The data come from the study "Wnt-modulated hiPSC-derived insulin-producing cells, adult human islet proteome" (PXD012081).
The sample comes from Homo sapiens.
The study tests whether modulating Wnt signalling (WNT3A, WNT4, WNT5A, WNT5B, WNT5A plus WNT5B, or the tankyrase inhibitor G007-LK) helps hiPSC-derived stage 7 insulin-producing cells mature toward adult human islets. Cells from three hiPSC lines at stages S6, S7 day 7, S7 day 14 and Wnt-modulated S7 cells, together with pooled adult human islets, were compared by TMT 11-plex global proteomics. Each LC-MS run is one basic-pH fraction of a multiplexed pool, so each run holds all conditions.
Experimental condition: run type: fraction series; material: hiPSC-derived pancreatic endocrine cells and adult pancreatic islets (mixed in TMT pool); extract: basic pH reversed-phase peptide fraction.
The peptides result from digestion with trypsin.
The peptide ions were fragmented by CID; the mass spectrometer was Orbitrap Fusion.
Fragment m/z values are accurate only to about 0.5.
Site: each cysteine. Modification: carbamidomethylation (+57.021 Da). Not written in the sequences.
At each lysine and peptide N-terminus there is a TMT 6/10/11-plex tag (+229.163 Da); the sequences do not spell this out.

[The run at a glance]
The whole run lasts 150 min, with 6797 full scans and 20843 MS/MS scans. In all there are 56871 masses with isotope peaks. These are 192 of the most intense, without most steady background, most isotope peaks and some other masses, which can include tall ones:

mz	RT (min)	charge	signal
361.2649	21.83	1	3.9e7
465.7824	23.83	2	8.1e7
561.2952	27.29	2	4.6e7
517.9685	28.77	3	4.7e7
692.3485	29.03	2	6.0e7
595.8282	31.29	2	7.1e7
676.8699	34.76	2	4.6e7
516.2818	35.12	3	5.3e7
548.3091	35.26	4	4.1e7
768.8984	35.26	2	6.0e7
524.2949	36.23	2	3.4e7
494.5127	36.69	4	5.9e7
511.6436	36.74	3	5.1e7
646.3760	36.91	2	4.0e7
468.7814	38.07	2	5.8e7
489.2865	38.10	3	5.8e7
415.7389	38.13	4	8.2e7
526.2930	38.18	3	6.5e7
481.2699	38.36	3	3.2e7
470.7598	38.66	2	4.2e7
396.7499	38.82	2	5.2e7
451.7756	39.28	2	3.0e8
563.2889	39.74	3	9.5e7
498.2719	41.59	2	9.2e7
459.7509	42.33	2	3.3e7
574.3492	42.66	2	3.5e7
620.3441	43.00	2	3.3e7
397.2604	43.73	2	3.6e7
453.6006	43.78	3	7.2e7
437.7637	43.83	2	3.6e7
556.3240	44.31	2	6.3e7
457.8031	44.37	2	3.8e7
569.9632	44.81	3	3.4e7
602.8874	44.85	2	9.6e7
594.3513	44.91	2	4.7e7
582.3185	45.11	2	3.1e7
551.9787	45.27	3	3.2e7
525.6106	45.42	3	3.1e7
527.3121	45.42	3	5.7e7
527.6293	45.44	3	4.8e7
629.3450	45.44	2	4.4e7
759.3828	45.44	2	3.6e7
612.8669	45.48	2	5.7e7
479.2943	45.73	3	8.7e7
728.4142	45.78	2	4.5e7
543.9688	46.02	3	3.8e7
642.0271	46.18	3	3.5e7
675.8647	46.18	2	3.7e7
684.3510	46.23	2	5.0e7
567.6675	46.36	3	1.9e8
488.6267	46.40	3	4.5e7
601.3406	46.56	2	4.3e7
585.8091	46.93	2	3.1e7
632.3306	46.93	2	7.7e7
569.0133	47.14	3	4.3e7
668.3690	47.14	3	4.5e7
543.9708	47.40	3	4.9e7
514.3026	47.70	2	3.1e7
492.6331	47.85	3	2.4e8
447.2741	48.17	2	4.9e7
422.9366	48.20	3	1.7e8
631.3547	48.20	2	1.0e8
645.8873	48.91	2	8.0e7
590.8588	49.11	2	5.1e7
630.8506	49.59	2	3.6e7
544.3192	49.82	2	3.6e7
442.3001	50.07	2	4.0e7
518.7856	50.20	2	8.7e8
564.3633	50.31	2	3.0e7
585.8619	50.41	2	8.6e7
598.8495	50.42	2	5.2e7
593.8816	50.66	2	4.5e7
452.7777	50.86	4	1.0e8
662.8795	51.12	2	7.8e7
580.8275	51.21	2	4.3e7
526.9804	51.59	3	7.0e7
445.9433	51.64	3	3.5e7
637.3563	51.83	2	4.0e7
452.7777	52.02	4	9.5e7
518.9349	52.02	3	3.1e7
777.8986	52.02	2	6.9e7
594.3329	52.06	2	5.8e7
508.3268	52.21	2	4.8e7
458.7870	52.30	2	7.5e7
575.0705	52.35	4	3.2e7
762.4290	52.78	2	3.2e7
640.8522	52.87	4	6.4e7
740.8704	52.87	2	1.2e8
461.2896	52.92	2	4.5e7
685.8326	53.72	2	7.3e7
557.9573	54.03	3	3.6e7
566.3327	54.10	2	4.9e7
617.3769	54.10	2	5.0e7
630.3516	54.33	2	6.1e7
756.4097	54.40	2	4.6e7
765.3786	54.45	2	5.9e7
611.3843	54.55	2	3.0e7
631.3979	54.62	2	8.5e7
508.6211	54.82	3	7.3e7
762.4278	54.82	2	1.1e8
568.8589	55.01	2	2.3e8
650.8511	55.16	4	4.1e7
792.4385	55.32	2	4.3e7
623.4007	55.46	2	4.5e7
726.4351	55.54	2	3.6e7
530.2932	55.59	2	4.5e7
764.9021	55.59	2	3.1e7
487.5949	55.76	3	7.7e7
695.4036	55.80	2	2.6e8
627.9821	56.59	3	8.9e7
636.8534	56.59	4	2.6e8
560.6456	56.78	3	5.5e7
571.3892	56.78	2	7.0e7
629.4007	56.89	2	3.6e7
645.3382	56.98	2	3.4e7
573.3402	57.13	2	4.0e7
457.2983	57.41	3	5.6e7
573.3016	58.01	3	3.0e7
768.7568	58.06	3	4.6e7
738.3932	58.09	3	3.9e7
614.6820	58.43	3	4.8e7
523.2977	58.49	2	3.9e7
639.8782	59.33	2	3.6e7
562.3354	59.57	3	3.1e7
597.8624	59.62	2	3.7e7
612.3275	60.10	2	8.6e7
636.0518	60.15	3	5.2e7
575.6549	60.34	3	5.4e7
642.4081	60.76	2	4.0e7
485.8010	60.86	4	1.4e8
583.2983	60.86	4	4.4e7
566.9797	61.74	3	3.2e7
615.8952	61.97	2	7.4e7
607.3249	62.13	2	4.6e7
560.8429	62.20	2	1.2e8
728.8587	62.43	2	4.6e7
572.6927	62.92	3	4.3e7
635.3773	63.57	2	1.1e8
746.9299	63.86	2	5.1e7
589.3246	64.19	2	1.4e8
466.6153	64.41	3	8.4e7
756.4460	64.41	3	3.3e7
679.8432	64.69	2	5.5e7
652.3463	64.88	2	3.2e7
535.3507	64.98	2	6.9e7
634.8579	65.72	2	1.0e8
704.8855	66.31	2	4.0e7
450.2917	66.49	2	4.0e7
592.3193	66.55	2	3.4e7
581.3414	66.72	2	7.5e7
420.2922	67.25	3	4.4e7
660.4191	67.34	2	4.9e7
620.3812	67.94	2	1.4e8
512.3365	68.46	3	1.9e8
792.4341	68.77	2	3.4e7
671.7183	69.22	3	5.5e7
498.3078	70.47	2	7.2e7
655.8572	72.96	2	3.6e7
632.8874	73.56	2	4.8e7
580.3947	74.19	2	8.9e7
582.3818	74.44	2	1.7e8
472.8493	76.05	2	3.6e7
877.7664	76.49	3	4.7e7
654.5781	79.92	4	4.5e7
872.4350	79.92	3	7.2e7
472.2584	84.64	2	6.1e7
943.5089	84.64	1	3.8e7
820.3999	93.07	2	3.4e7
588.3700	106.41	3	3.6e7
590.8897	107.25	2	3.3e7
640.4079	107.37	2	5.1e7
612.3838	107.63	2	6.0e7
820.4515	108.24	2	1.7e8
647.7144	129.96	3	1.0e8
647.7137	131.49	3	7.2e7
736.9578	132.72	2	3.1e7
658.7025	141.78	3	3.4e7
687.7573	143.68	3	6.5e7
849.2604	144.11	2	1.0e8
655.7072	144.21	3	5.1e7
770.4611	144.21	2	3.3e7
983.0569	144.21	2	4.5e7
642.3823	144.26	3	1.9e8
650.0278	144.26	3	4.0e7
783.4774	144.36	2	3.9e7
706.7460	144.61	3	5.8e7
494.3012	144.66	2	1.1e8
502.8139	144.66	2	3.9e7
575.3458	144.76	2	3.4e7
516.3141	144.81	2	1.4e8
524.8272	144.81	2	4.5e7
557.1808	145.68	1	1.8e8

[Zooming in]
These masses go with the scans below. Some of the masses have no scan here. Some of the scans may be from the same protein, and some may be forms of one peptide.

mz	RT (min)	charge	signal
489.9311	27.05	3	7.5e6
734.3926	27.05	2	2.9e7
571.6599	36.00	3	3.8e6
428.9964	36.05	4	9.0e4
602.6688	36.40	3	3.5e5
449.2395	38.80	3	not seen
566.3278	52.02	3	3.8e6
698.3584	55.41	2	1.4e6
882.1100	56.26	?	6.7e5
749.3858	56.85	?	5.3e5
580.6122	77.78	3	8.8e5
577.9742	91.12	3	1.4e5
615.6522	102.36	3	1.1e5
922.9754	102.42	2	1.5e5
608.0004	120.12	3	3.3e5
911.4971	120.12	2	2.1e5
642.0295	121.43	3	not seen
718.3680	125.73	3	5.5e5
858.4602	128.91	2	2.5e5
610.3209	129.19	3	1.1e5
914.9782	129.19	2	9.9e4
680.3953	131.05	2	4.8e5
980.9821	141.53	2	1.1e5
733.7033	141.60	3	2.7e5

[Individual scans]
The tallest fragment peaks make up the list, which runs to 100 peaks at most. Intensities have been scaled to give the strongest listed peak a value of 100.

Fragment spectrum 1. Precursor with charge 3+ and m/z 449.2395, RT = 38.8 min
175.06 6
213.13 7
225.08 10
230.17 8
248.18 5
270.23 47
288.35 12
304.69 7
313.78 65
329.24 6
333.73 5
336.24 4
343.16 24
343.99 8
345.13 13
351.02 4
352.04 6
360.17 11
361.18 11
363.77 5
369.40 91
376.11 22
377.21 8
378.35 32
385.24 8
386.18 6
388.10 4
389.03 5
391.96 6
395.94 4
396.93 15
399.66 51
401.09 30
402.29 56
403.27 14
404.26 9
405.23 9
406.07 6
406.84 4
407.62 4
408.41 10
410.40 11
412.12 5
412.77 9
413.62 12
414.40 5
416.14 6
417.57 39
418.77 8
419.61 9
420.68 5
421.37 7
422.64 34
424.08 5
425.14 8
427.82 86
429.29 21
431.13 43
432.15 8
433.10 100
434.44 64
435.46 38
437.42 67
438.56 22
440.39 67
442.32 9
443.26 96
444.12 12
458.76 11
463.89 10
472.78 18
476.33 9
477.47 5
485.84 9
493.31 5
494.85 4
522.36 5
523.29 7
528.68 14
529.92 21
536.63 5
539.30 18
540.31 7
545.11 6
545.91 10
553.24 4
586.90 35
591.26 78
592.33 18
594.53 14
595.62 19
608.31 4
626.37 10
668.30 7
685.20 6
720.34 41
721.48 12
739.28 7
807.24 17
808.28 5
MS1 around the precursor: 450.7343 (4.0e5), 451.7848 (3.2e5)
Assigned peaks: y1 +R (175.06), y2 +L (288.35), y3 +N (402.29), y4 +H (539.30), y4++ (270.23), y5 +S (626.37), y5++ (313.78), y6++ +E (378.35), b2 +FV (476.33), b3 +D (591.26), b4 +E (720.34), b5 +S (807.24), b6++ +H (472.78), b7++ +N (529.92), b6-H2O++ (463.89), precursor-H2O+++ (443.26), y3 13C (403.27), y4 13C (540.31), b3 13C (592.33), b4 13C (721.48), b5 13C (808.28)
Call: FVDESHNLR
Match confidence: 0.99

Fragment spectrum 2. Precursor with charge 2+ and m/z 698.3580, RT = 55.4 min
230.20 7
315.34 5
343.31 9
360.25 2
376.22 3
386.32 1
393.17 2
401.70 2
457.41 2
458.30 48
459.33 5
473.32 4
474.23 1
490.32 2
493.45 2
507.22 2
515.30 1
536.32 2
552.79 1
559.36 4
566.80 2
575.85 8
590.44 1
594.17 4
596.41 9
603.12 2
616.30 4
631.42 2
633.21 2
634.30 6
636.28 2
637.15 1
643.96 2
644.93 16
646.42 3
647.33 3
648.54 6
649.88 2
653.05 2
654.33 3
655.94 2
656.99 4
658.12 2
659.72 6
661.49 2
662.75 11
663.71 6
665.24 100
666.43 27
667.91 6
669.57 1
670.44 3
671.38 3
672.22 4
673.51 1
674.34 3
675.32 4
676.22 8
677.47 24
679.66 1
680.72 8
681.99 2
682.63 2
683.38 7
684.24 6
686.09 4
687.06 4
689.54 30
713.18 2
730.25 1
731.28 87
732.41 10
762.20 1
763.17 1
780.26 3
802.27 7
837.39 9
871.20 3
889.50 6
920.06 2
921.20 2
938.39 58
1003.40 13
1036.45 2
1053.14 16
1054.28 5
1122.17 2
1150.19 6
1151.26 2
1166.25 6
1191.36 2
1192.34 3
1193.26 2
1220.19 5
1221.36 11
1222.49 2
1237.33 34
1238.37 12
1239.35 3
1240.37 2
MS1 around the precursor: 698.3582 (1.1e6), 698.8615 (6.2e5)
Assigned peaks: y3 +FAR (393.17), y5 +SN (594.17), y6 +A (665.24), y7 +D (780.26), y8 +G (837.39), y9 +T (938.39), y10 +D (1053.14), b1 +L (343.31), b2 +D (458.30), b3 +T (559.36), b4 +G (616.30), b5 +D (731.28), b6 +A (802.27), b7 +S (889.50), b8 +N (1003.40), b10 +FA (1221.36), precursor-H2O++ (689.54), b2 13C (459.33), y6 13C (666.43), b5 13C (732.41), y10 13C (1054.28), b10 13C (1222.49)
Call: LDTGDASNFAR
Match confidence: 0.99

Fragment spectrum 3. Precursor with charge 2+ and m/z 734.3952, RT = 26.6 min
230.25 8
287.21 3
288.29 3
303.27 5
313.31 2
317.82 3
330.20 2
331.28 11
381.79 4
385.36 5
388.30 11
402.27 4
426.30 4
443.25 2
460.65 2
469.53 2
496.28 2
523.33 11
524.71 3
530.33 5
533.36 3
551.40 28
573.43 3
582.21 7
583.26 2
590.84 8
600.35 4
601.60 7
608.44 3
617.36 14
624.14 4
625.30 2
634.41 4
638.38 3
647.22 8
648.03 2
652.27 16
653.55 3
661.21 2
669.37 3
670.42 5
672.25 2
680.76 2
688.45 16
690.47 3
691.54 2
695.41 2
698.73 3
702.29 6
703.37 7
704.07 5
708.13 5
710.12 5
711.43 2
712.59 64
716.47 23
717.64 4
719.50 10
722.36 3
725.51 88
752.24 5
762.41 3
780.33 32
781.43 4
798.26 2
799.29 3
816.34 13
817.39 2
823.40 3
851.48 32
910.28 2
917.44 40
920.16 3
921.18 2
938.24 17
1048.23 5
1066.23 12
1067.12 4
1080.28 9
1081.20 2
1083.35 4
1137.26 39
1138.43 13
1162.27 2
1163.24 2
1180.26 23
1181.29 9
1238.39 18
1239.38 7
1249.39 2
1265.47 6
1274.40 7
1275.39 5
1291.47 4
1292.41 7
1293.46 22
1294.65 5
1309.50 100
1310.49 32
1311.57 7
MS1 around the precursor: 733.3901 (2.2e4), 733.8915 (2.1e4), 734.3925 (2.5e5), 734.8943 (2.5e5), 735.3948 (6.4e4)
Assigned peaks: y3 +NIR (402.27), y4 +Q (530.33), y5 +S (617.36), y6 +A (688.45), y7 +Q (816.34), y8 +T (917.44), y9 +Y (1080.28), y10 +G (1137.26), b1 +T (331.28), b2 +G (388.30), b3 +Y (551.40), b4 +T (652.27), b5 +Q (780.33), b6 +A (851.48), b7 +S (938.24), b8 +Q (1066.23), b10 +NI (1293.46), y7-H2O (798.26), y7-NH3 (799.29), b3-H2O (533.36), b4-H2O (634.41), b5-H2O (762.41), a1 (303.27), a3 (523.33), precursor-H2O++ (725.51), b5 13C (781.43), y7 13C (817.39), b8 13C (1067.12), y9 13C (1081.20), y10 13C (1138.43), b10 13C (1294.65)
Call: TGYTQASQNIR
Match confidence: 0.99

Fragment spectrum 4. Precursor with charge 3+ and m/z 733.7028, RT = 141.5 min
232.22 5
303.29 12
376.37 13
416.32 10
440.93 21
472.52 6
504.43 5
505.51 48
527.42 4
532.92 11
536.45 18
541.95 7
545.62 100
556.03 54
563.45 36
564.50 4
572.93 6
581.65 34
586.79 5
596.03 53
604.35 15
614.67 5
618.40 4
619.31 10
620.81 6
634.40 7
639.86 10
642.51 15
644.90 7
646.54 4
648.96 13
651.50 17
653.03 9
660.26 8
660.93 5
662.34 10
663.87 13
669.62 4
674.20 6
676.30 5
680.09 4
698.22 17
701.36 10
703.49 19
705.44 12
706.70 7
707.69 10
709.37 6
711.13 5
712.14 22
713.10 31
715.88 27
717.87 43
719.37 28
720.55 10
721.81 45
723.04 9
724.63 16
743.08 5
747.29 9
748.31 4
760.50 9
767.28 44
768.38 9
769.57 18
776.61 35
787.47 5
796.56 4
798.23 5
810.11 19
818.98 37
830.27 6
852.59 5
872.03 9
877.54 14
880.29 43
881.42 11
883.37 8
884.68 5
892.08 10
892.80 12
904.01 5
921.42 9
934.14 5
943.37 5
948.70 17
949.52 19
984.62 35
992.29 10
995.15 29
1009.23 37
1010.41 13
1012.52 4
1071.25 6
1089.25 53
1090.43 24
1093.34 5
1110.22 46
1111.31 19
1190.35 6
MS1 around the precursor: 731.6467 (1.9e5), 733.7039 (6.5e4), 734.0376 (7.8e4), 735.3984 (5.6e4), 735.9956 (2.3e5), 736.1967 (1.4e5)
Assigned peaks: y2 +GR (232.22), y3 +A (303.29), y4 +I (416.32), y5 +F (563.45), y6 +V (662.34), y7 +G (719.37), y8 +G (776.61), y9 +T (877.54), y10 +D (992.29), y11 +P (1089.25), y11++ (545.62), y12++ +T (596.03), y13++ +E (660.26), y15++ +YI (798.23), b4 (767.28), b5 +I (880.29), b6 +E (1009.23), b7 +T (1110.22), b10++ +PDT (712.14), b12++ +GG (769.57), b13++ +V (818.98), b14++ +F (892.80), b16++ +IA (984.62), y7-H2O (701.36), b10-H2O++ (703.49), b12-H2O++ (760.50), b14-H2O++ (883.37), b3 or b8++ (604.35), y5 13C (564.50), y7 13C (720.55), b4 13C (768.38), b5 13C (881.42), b6 13C (1010.41), y11 13C (1090.43), b7 13C (1111.31)
Call: CDVYIETPDTGGVFIAGR
Match confidence: 0.99

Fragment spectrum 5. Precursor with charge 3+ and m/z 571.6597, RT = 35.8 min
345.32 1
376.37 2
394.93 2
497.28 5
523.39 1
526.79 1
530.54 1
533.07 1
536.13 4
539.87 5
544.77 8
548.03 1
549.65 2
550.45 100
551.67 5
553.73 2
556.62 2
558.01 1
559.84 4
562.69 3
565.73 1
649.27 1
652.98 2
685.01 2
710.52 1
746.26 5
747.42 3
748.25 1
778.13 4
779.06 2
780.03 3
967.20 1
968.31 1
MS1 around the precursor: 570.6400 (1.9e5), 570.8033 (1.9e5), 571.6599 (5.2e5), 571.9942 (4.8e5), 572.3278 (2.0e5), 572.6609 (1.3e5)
Assigned peaks: y7++ (685.01), y6-H2O++ (497.28)
Call: DKNM(ox)TCIK
Match confidence: 0.90

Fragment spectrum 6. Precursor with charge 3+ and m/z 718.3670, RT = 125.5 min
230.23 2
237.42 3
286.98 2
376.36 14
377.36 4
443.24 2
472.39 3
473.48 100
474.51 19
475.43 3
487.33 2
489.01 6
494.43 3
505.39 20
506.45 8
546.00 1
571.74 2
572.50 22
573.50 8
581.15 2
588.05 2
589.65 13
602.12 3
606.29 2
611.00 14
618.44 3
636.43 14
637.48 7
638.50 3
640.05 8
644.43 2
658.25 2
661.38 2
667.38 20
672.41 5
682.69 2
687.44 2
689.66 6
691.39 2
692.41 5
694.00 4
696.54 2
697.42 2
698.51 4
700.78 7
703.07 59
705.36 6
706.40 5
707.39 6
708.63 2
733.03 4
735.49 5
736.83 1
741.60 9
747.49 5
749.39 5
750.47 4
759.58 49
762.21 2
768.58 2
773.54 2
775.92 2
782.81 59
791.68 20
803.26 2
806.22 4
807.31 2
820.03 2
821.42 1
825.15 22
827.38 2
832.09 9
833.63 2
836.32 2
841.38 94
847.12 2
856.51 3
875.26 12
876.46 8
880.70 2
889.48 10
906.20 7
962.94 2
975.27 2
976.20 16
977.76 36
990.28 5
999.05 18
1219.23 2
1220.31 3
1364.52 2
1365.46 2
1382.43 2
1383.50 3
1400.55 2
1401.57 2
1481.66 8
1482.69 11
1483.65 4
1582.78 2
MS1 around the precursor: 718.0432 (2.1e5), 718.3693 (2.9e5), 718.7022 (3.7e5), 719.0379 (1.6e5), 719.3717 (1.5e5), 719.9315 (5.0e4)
Assigned peaks: y1 +K (376.36), y2 +E (505.39), y3 +M (636.43), y4 +L (749.39), y8++ (589.65), b8++ (611.00), b9++ +L (667.38), b10++ +A (703.07), b11++ +L (759.58), b12++ +M (825.15), b13++ +E (889.48), y2-H2O (487.33), y3-H2O (618.44), b10-H2O++ (694.00), y1 13C (377.36), y2 13C (506.45), y3 13C (637.48)
Call: NNQFN(deam)QDELALMEK
Match confidence: 0.30
Other contenders: NN(deam)QFNQDELALMEK (0.15); N(deam)NQFNQDELALMEK (0.15); NNQFNQ(deam)DELALMEK (0.15)

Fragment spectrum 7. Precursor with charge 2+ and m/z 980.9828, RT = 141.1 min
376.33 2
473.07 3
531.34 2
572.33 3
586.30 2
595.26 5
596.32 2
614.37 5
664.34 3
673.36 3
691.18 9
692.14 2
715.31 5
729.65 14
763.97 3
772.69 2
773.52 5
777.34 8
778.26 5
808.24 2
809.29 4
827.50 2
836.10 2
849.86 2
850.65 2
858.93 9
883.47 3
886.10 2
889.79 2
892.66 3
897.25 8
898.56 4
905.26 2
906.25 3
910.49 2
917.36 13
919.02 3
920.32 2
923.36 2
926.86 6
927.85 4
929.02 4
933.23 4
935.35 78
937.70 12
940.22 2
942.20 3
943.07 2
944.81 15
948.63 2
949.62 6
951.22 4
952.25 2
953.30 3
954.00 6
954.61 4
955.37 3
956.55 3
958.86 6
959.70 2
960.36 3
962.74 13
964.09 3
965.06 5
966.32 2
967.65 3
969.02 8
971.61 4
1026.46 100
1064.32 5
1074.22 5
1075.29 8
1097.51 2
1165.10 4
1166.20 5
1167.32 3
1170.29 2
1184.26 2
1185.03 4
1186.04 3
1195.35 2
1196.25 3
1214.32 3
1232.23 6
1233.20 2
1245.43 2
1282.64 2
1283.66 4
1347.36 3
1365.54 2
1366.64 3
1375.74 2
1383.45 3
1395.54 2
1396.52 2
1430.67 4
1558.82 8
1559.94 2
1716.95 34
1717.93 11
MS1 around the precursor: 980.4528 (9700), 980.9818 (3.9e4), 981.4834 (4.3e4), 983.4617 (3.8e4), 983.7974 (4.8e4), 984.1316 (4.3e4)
Assigned peaks: y8 (935.35), y9 +E (1064.32), y12 +DPA (1347.36), b4 (614.37), b5 +D (729.65), b8 +PAE (1026.46), b10 +PC (1283.66), b11 +F (1430.67), b12 +Q (1558.82), b14 +GT (1716.95), y8-H2O (917.36), a4 (586.30), b12 13C (1559.94), b14 13C (1717.93)
Call: ITGLDPAEPCFQGTPE
Match confidence: 0.99

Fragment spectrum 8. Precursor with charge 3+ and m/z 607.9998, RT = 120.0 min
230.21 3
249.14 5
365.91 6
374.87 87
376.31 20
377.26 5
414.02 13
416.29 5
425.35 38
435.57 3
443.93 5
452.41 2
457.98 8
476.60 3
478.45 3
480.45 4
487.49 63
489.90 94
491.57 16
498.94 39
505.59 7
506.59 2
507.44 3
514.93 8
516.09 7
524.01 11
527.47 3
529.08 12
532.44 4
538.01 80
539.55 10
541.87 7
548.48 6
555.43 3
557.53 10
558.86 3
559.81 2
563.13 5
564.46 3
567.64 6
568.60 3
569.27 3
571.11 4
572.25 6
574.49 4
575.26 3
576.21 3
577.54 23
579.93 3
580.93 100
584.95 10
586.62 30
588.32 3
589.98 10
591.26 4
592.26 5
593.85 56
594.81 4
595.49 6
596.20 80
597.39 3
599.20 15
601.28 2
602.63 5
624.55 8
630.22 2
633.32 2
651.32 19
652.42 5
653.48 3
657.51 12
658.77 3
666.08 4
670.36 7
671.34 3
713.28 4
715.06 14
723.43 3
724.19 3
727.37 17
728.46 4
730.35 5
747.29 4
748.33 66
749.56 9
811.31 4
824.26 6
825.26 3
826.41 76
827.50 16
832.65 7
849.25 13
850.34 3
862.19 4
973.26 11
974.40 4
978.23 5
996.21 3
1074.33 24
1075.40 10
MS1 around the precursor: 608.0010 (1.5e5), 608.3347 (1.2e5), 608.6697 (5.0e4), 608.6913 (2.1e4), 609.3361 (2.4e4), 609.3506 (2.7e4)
Assigned peaks: y1 +K (376.31), y3 +CD (651.32), y4 +P (748.33), y4++ (374.87), y5 +T (849.25), y5++ (425.35), y6++ +M(ox) (498.94), b3 +VID (557.53), b4 +L (670.36), b5 +G (727.37), b6 +V (826.41), b6++ (414.02), b7 +M(ox) (973.26), b7++ (487.49), b8 +T (1074.33), b8++ (538.01), b9++ +P (586.62), b9-H2O++ (577.54), b10-H2O++ (657.51), b11-H2O++ (715.06), y1 13C (377.26), b4 13C (671.34), b5 13C (728.46), b6 13C (827.50), y5 13C (850.34), b7 13C (974.40), b8 13C (1075.40)
Call: VIDLGVM(ox)TPCDK
Match confidence: 0.99

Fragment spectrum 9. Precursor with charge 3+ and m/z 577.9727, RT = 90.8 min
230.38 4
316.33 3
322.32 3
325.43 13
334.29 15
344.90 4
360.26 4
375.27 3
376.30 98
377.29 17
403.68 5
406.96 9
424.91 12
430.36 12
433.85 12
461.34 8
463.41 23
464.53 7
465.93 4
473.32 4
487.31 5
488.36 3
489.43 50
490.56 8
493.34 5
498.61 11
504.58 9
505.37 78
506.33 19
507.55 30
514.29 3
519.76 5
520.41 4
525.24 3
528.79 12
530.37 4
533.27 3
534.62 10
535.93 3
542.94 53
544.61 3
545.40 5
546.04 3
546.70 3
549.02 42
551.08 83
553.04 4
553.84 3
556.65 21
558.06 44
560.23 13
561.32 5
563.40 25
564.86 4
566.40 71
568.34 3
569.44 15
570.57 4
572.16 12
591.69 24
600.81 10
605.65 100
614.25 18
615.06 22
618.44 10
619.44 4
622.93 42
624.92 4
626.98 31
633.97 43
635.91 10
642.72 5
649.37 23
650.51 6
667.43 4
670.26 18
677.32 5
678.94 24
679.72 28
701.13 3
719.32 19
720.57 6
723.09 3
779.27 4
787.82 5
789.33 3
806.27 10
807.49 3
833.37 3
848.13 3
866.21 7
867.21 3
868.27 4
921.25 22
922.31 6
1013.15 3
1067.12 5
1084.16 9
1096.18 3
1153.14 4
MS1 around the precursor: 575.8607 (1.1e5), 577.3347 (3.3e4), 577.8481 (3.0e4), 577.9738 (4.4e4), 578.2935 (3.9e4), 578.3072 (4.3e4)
Assigned peaks: y1 +K (376.30), y2 +E (505.37), y3 +I (618.44), b7++ (558.06), b8++ +I (614.25), b9++ +E (678.94), y2-H2O (487.31), b7-H2O++ (549.02), b5-H2O++ or y5-H2O++ (424.91), y5++ or b5++ (433.85), y6++ or b6++ (507.55), b4 or y4 (719.32), y1 13C (377.29), y2 13C (506.33), y3 13C (619.44)
Call: NVEM(ox)FM(ox)TIEK
Match confidence: 0.99

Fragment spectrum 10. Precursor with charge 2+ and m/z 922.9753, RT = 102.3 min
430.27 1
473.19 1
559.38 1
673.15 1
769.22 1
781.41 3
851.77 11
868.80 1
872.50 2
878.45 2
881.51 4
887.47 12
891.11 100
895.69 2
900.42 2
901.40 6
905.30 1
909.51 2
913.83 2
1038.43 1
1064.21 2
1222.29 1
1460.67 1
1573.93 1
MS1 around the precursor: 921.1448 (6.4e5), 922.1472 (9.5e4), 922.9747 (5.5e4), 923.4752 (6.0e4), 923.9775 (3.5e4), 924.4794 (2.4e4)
Assigned peaks: y6 (781.41), y7 +Q (909.51), b2 +AE (430.27), b10 (1460.67)
Call: AEETM(ox)EQPLWIPR
Match confidence: 0.90

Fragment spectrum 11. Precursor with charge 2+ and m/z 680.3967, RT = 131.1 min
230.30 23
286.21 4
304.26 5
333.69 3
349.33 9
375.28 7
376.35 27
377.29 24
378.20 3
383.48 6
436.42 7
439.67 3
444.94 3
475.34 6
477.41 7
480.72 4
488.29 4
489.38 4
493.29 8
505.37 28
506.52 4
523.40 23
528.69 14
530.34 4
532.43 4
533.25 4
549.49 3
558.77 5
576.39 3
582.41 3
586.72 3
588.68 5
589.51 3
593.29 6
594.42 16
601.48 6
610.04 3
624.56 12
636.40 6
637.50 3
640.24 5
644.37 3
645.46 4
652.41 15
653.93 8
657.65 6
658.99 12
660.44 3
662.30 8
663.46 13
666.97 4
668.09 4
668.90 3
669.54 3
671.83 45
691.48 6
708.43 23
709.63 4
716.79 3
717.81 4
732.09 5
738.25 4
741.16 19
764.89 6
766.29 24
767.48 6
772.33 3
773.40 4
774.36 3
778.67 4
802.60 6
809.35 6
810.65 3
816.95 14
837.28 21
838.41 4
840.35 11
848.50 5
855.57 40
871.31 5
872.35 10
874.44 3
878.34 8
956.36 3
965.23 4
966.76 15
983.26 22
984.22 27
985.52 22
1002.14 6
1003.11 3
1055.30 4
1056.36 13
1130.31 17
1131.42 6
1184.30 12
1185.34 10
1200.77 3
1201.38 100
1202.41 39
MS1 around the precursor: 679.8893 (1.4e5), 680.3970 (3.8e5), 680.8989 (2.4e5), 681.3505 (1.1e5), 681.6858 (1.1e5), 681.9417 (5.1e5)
Assigned peaks: y1 +K (376.35), y2 +F (523.40), y3 +A (594.42), y4 +N (708.43), y5 +F (855.57), b1 +F (377.29), b2 +Q (505.37), b3 +F (652.41), y3-H2O (576.39), y4-NH3 (691.48), b2-NH3 (488.29), a1 (349.33), a2 (477.41), precursor-H2O++ (671.83), b1 13C (378.20), b2 13C (506.52)
Call: FQFNAFK
Match confidence: 0.99

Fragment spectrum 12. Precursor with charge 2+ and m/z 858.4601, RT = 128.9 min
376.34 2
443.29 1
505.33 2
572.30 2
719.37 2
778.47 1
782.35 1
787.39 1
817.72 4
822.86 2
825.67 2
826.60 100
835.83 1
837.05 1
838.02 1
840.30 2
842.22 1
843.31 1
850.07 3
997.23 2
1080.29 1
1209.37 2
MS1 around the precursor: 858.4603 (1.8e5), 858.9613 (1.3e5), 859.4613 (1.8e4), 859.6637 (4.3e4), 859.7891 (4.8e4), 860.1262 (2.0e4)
Assigned peaks: none
Call: NVEM(ox)FMTIEK
Match confidence: 0.50
Other contenders: NVEMFM(ox)TIEK (0.40)

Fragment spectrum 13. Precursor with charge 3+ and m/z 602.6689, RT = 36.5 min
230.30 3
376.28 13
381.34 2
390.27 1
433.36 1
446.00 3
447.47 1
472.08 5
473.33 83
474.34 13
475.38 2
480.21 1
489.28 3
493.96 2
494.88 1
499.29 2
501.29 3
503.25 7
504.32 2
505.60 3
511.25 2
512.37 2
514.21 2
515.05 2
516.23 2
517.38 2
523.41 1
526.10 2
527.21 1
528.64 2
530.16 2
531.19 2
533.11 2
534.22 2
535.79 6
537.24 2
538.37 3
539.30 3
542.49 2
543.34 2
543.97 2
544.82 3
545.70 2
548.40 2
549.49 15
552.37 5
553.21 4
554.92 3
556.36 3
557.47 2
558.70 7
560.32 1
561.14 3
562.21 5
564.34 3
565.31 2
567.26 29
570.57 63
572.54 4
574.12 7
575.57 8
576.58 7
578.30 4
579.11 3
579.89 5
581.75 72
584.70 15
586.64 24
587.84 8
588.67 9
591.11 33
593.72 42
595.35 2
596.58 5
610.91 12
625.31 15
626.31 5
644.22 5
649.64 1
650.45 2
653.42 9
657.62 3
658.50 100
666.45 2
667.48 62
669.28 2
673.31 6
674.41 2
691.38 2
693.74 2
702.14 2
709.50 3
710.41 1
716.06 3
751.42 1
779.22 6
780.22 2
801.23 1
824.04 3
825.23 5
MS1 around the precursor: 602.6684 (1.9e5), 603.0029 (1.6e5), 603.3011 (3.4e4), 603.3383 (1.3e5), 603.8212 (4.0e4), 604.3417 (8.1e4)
Assigned peaks: y1 +K (376.28), y2 +P (473.33), y9++ (591.11), b3 +HSG (511.25), b4 +N (625.31), b8++ (503.25), b9++ +Q (567.26), b10++ +S (610.91), b11++ +I (667.48), b11-H2O++ (658.50), y2 13C (474.34), b4 13C (626.31)
Call: HSGNPGPEQSIPK
Match confidence: 0.99

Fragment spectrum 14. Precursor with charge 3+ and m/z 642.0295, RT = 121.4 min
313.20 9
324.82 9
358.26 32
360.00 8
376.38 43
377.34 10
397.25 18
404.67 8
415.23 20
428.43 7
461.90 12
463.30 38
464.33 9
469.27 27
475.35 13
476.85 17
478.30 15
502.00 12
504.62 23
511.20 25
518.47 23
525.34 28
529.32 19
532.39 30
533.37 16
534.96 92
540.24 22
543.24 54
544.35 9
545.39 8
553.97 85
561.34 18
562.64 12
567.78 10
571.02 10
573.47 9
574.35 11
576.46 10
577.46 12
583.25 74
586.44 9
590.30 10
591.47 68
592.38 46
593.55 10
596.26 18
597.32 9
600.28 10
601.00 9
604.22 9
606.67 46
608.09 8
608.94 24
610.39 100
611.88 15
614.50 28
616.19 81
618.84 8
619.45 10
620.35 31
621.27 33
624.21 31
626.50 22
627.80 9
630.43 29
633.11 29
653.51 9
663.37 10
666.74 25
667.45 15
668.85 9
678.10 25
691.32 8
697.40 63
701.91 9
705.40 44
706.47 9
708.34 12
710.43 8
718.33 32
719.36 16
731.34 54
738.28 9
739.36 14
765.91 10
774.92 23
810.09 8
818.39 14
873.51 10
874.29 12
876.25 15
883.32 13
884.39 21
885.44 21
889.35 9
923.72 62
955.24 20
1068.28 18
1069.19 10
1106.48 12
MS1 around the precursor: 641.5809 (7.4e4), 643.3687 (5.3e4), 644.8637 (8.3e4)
Assigned peaks: y1 +K (376.38), y2 +S (463.30), y4 +LE (705.40), y5 +I (818.39), y7++ +LA (502.00), b3++ +FRD (324.82), b5++ +NC (461.90), b6++ +L (518.47), b7 +A (1106.48), b7++ (553.97), b8++ +I (610.39), b10++ +LE (731.34), y1-H2O (358.26), a3 (620.35), b11++ or y11++ (774.92), y2 13C (464.33), y4 13C (706.47)
Call: FRDNCLAILESK
Match confidence: 0.99

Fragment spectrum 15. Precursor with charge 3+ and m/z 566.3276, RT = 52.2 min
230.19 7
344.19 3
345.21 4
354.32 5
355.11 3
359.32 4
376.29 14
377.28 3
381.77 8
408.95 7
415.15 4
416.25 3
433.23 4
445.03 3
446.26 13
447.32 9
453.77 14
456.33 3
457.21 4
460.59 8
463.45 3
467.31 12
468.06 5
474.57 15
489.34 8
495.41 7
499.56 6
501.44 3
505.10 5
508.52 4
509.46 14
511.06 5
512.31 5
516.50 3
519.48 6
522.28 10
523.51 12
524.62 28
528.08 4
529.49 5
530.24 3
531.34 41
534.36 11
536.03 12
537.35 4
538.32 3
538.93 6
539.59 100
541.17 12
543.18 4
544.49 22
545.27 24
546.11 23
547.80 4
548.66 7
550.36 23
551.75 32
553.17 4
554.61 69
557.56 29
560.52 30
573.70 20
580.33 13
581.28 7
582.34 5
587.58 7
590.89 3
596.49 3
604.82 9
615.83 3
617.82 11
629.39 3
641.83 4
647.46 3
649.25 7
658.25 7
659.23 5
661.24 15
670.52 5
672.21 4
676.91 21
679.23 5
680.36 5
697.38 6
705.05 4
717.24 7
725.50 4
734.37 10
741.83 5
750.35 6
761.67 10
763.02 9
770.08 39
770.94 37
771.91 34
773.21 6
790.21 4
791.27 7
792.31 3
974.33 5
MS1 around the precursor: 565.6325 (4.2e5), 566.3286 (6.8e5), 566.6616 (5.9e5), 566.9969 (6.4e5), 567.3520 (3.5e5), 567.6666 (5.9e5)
Assigned peaks: y1 +K (376.29), y4 +TCI (750.35), y7++ +KNM (676.91), b1 +D (345.21), b4++ +KNM (474.57), b5++ +T (524.62), b6++ +C (604.82), b7++ +I (661.24), precursor-H2O+++ (560.52), y1 13C (377.28)
Call: DKNMTCIK
Match confidence: 0.90

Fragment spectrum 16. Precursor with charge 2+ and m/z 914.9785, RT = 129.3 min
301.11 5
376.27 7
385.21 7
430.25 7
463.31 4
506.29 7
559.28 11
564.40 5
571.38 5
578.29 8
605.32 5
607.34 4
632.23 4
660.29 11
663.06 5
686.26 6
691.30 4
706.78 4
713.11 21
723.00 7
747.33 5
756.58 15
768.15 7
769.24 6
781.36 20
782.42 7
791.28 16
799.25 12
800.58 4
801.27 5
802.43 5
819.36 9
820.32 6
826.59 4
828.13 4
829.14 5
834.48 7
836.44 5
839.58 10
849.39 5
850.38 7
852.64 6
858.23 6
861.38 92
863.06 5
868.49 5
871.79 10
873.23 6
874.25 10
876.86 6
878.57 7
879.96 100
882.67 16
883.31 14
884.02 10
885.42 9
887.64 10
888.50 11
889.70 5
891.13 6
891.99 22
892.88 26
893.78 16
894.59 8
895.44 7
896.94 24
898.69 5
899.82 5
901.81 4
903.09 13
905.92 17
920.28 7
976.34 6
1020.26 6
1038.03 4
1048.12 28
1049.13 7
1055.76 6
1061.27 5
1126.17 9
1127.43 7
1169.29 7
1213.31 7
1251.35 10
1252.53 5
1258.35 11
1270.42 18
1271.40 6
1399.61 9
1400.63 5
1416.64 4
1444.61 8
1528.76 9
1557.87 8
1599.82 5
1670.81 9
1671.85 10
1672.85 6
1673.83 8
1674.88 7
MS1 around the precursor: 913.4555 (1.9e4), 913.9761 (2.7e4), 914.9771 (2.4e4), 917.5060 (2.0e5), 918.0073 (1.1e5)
Against scan 10, this peptide measures about 15.99 Da lighter. Recurring here: that scan's b2 and y6. Moved by the same mass: scan 10's b10 to 1444.61.
Assigned peaks: y3 +IPR (385.21), y4 +W (571.38), y6 +PL (781.36), y10 (1270.42), y11 +E (1399.61), y12 +E (1528.76), b1 +A (301.11), b2 +E (430.25), b3 +E (559.28), b4 +T (660.29), b5 +M (791.28), b6 +E (920.28), b9 +QPL (1258.35), b10 +W (1444.61), b11 +I (1557.87), b8-H2O (1127.43), a4 (632.23), a10 (1416.64), precursor-H2O++ (905.92), y6 13C (782.42), y10 13C (1271.40), y11 13C (1400.63)
Call: AEETMEQPLWIPR
Match confidence: 0.99

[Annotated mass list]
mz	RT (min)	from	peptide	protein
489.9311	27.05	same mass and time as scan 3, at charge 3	TGYTQASQNIR	PNLIP
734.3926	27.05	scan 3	TGYTQASQNIR	PNLIP
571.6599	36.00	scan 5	DKNM(ox)TCIK	TOP2B
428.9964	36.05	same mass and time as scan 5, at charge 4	DKNM(ox)TCIK	TOP2B
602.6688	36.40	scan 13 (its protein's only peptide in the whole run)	HSGNPGPEQSIPK	VPS13B (rests on one peptide)
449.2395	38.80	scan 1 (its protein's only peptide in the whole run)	FVDESHNLR	THAP12 (rests on one peptide)
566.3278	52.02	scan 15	DKNMTCIK	TOP2B
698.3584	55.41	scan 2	LDTGDASNFAR	PNLIP
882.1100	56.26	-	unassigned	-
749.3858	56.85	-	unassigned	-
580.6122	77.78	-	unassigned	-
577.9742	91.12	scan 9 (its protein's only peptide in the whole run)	NVEM(ox)FM(ox)TIEK	SMARCC2 (rests on one peptide)
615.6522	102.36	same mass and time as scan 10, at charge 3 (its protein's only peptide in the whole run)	AEETM(ox)EQPLWIPR	PAFAH2 (rests on one peptide)
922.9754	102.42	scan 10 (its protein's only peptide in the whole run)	AEETM(ox)EQPLWIPR	PAFAH2 (rests on one peptide)
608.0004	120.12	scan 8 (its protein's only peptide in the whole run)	VIDLGVM(ox)TPCDK	MTR (rests on one peptide)
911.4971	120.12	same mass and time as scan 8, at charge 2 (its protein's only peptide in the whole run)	VIDLGVM(ox)TPCDK	MTR (rests on one peptide)
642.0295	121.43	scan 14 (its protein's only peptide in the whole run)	FRDNCLAILESK	KNSTRN (rests on one peptide)
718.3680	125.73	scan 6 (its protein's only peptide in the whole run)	NNQFN(deam)QDELALMEK (only a guess)	TNFAIP8, if the peptide is right (rests on one peptide)
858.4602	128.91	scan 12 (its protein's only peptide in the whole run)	NVEM(ox)FMTIEK (site uncertain)	SMARCC2 (rests on one peptide)
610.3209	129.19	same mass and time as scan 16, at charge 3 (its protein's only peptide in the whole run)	AEETMEQPLWIPR	PAFAH2 (rests on one peptide)
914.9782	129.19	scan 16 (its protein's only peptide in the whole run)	AEETMEQPLWIPR	PAFAH2 (rests on one peptide)
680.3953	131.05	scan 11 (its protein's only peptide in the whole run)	FQFNAFK	CUZD1 (rests on one peptide)
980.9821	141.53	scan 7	ITGLDPAEPCFQGTPE	PNLIP
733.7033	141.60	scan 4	CDVYIETPDTGGVFIAGR	GALC

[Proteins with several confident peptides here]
- Scans 2, 3 and 7: 3 peptides of Pancreatic triacylglycerol lipase (PNLIP, P16233). These scans cover residues 129-139, 189-204 and 344-354 of its 465 residues.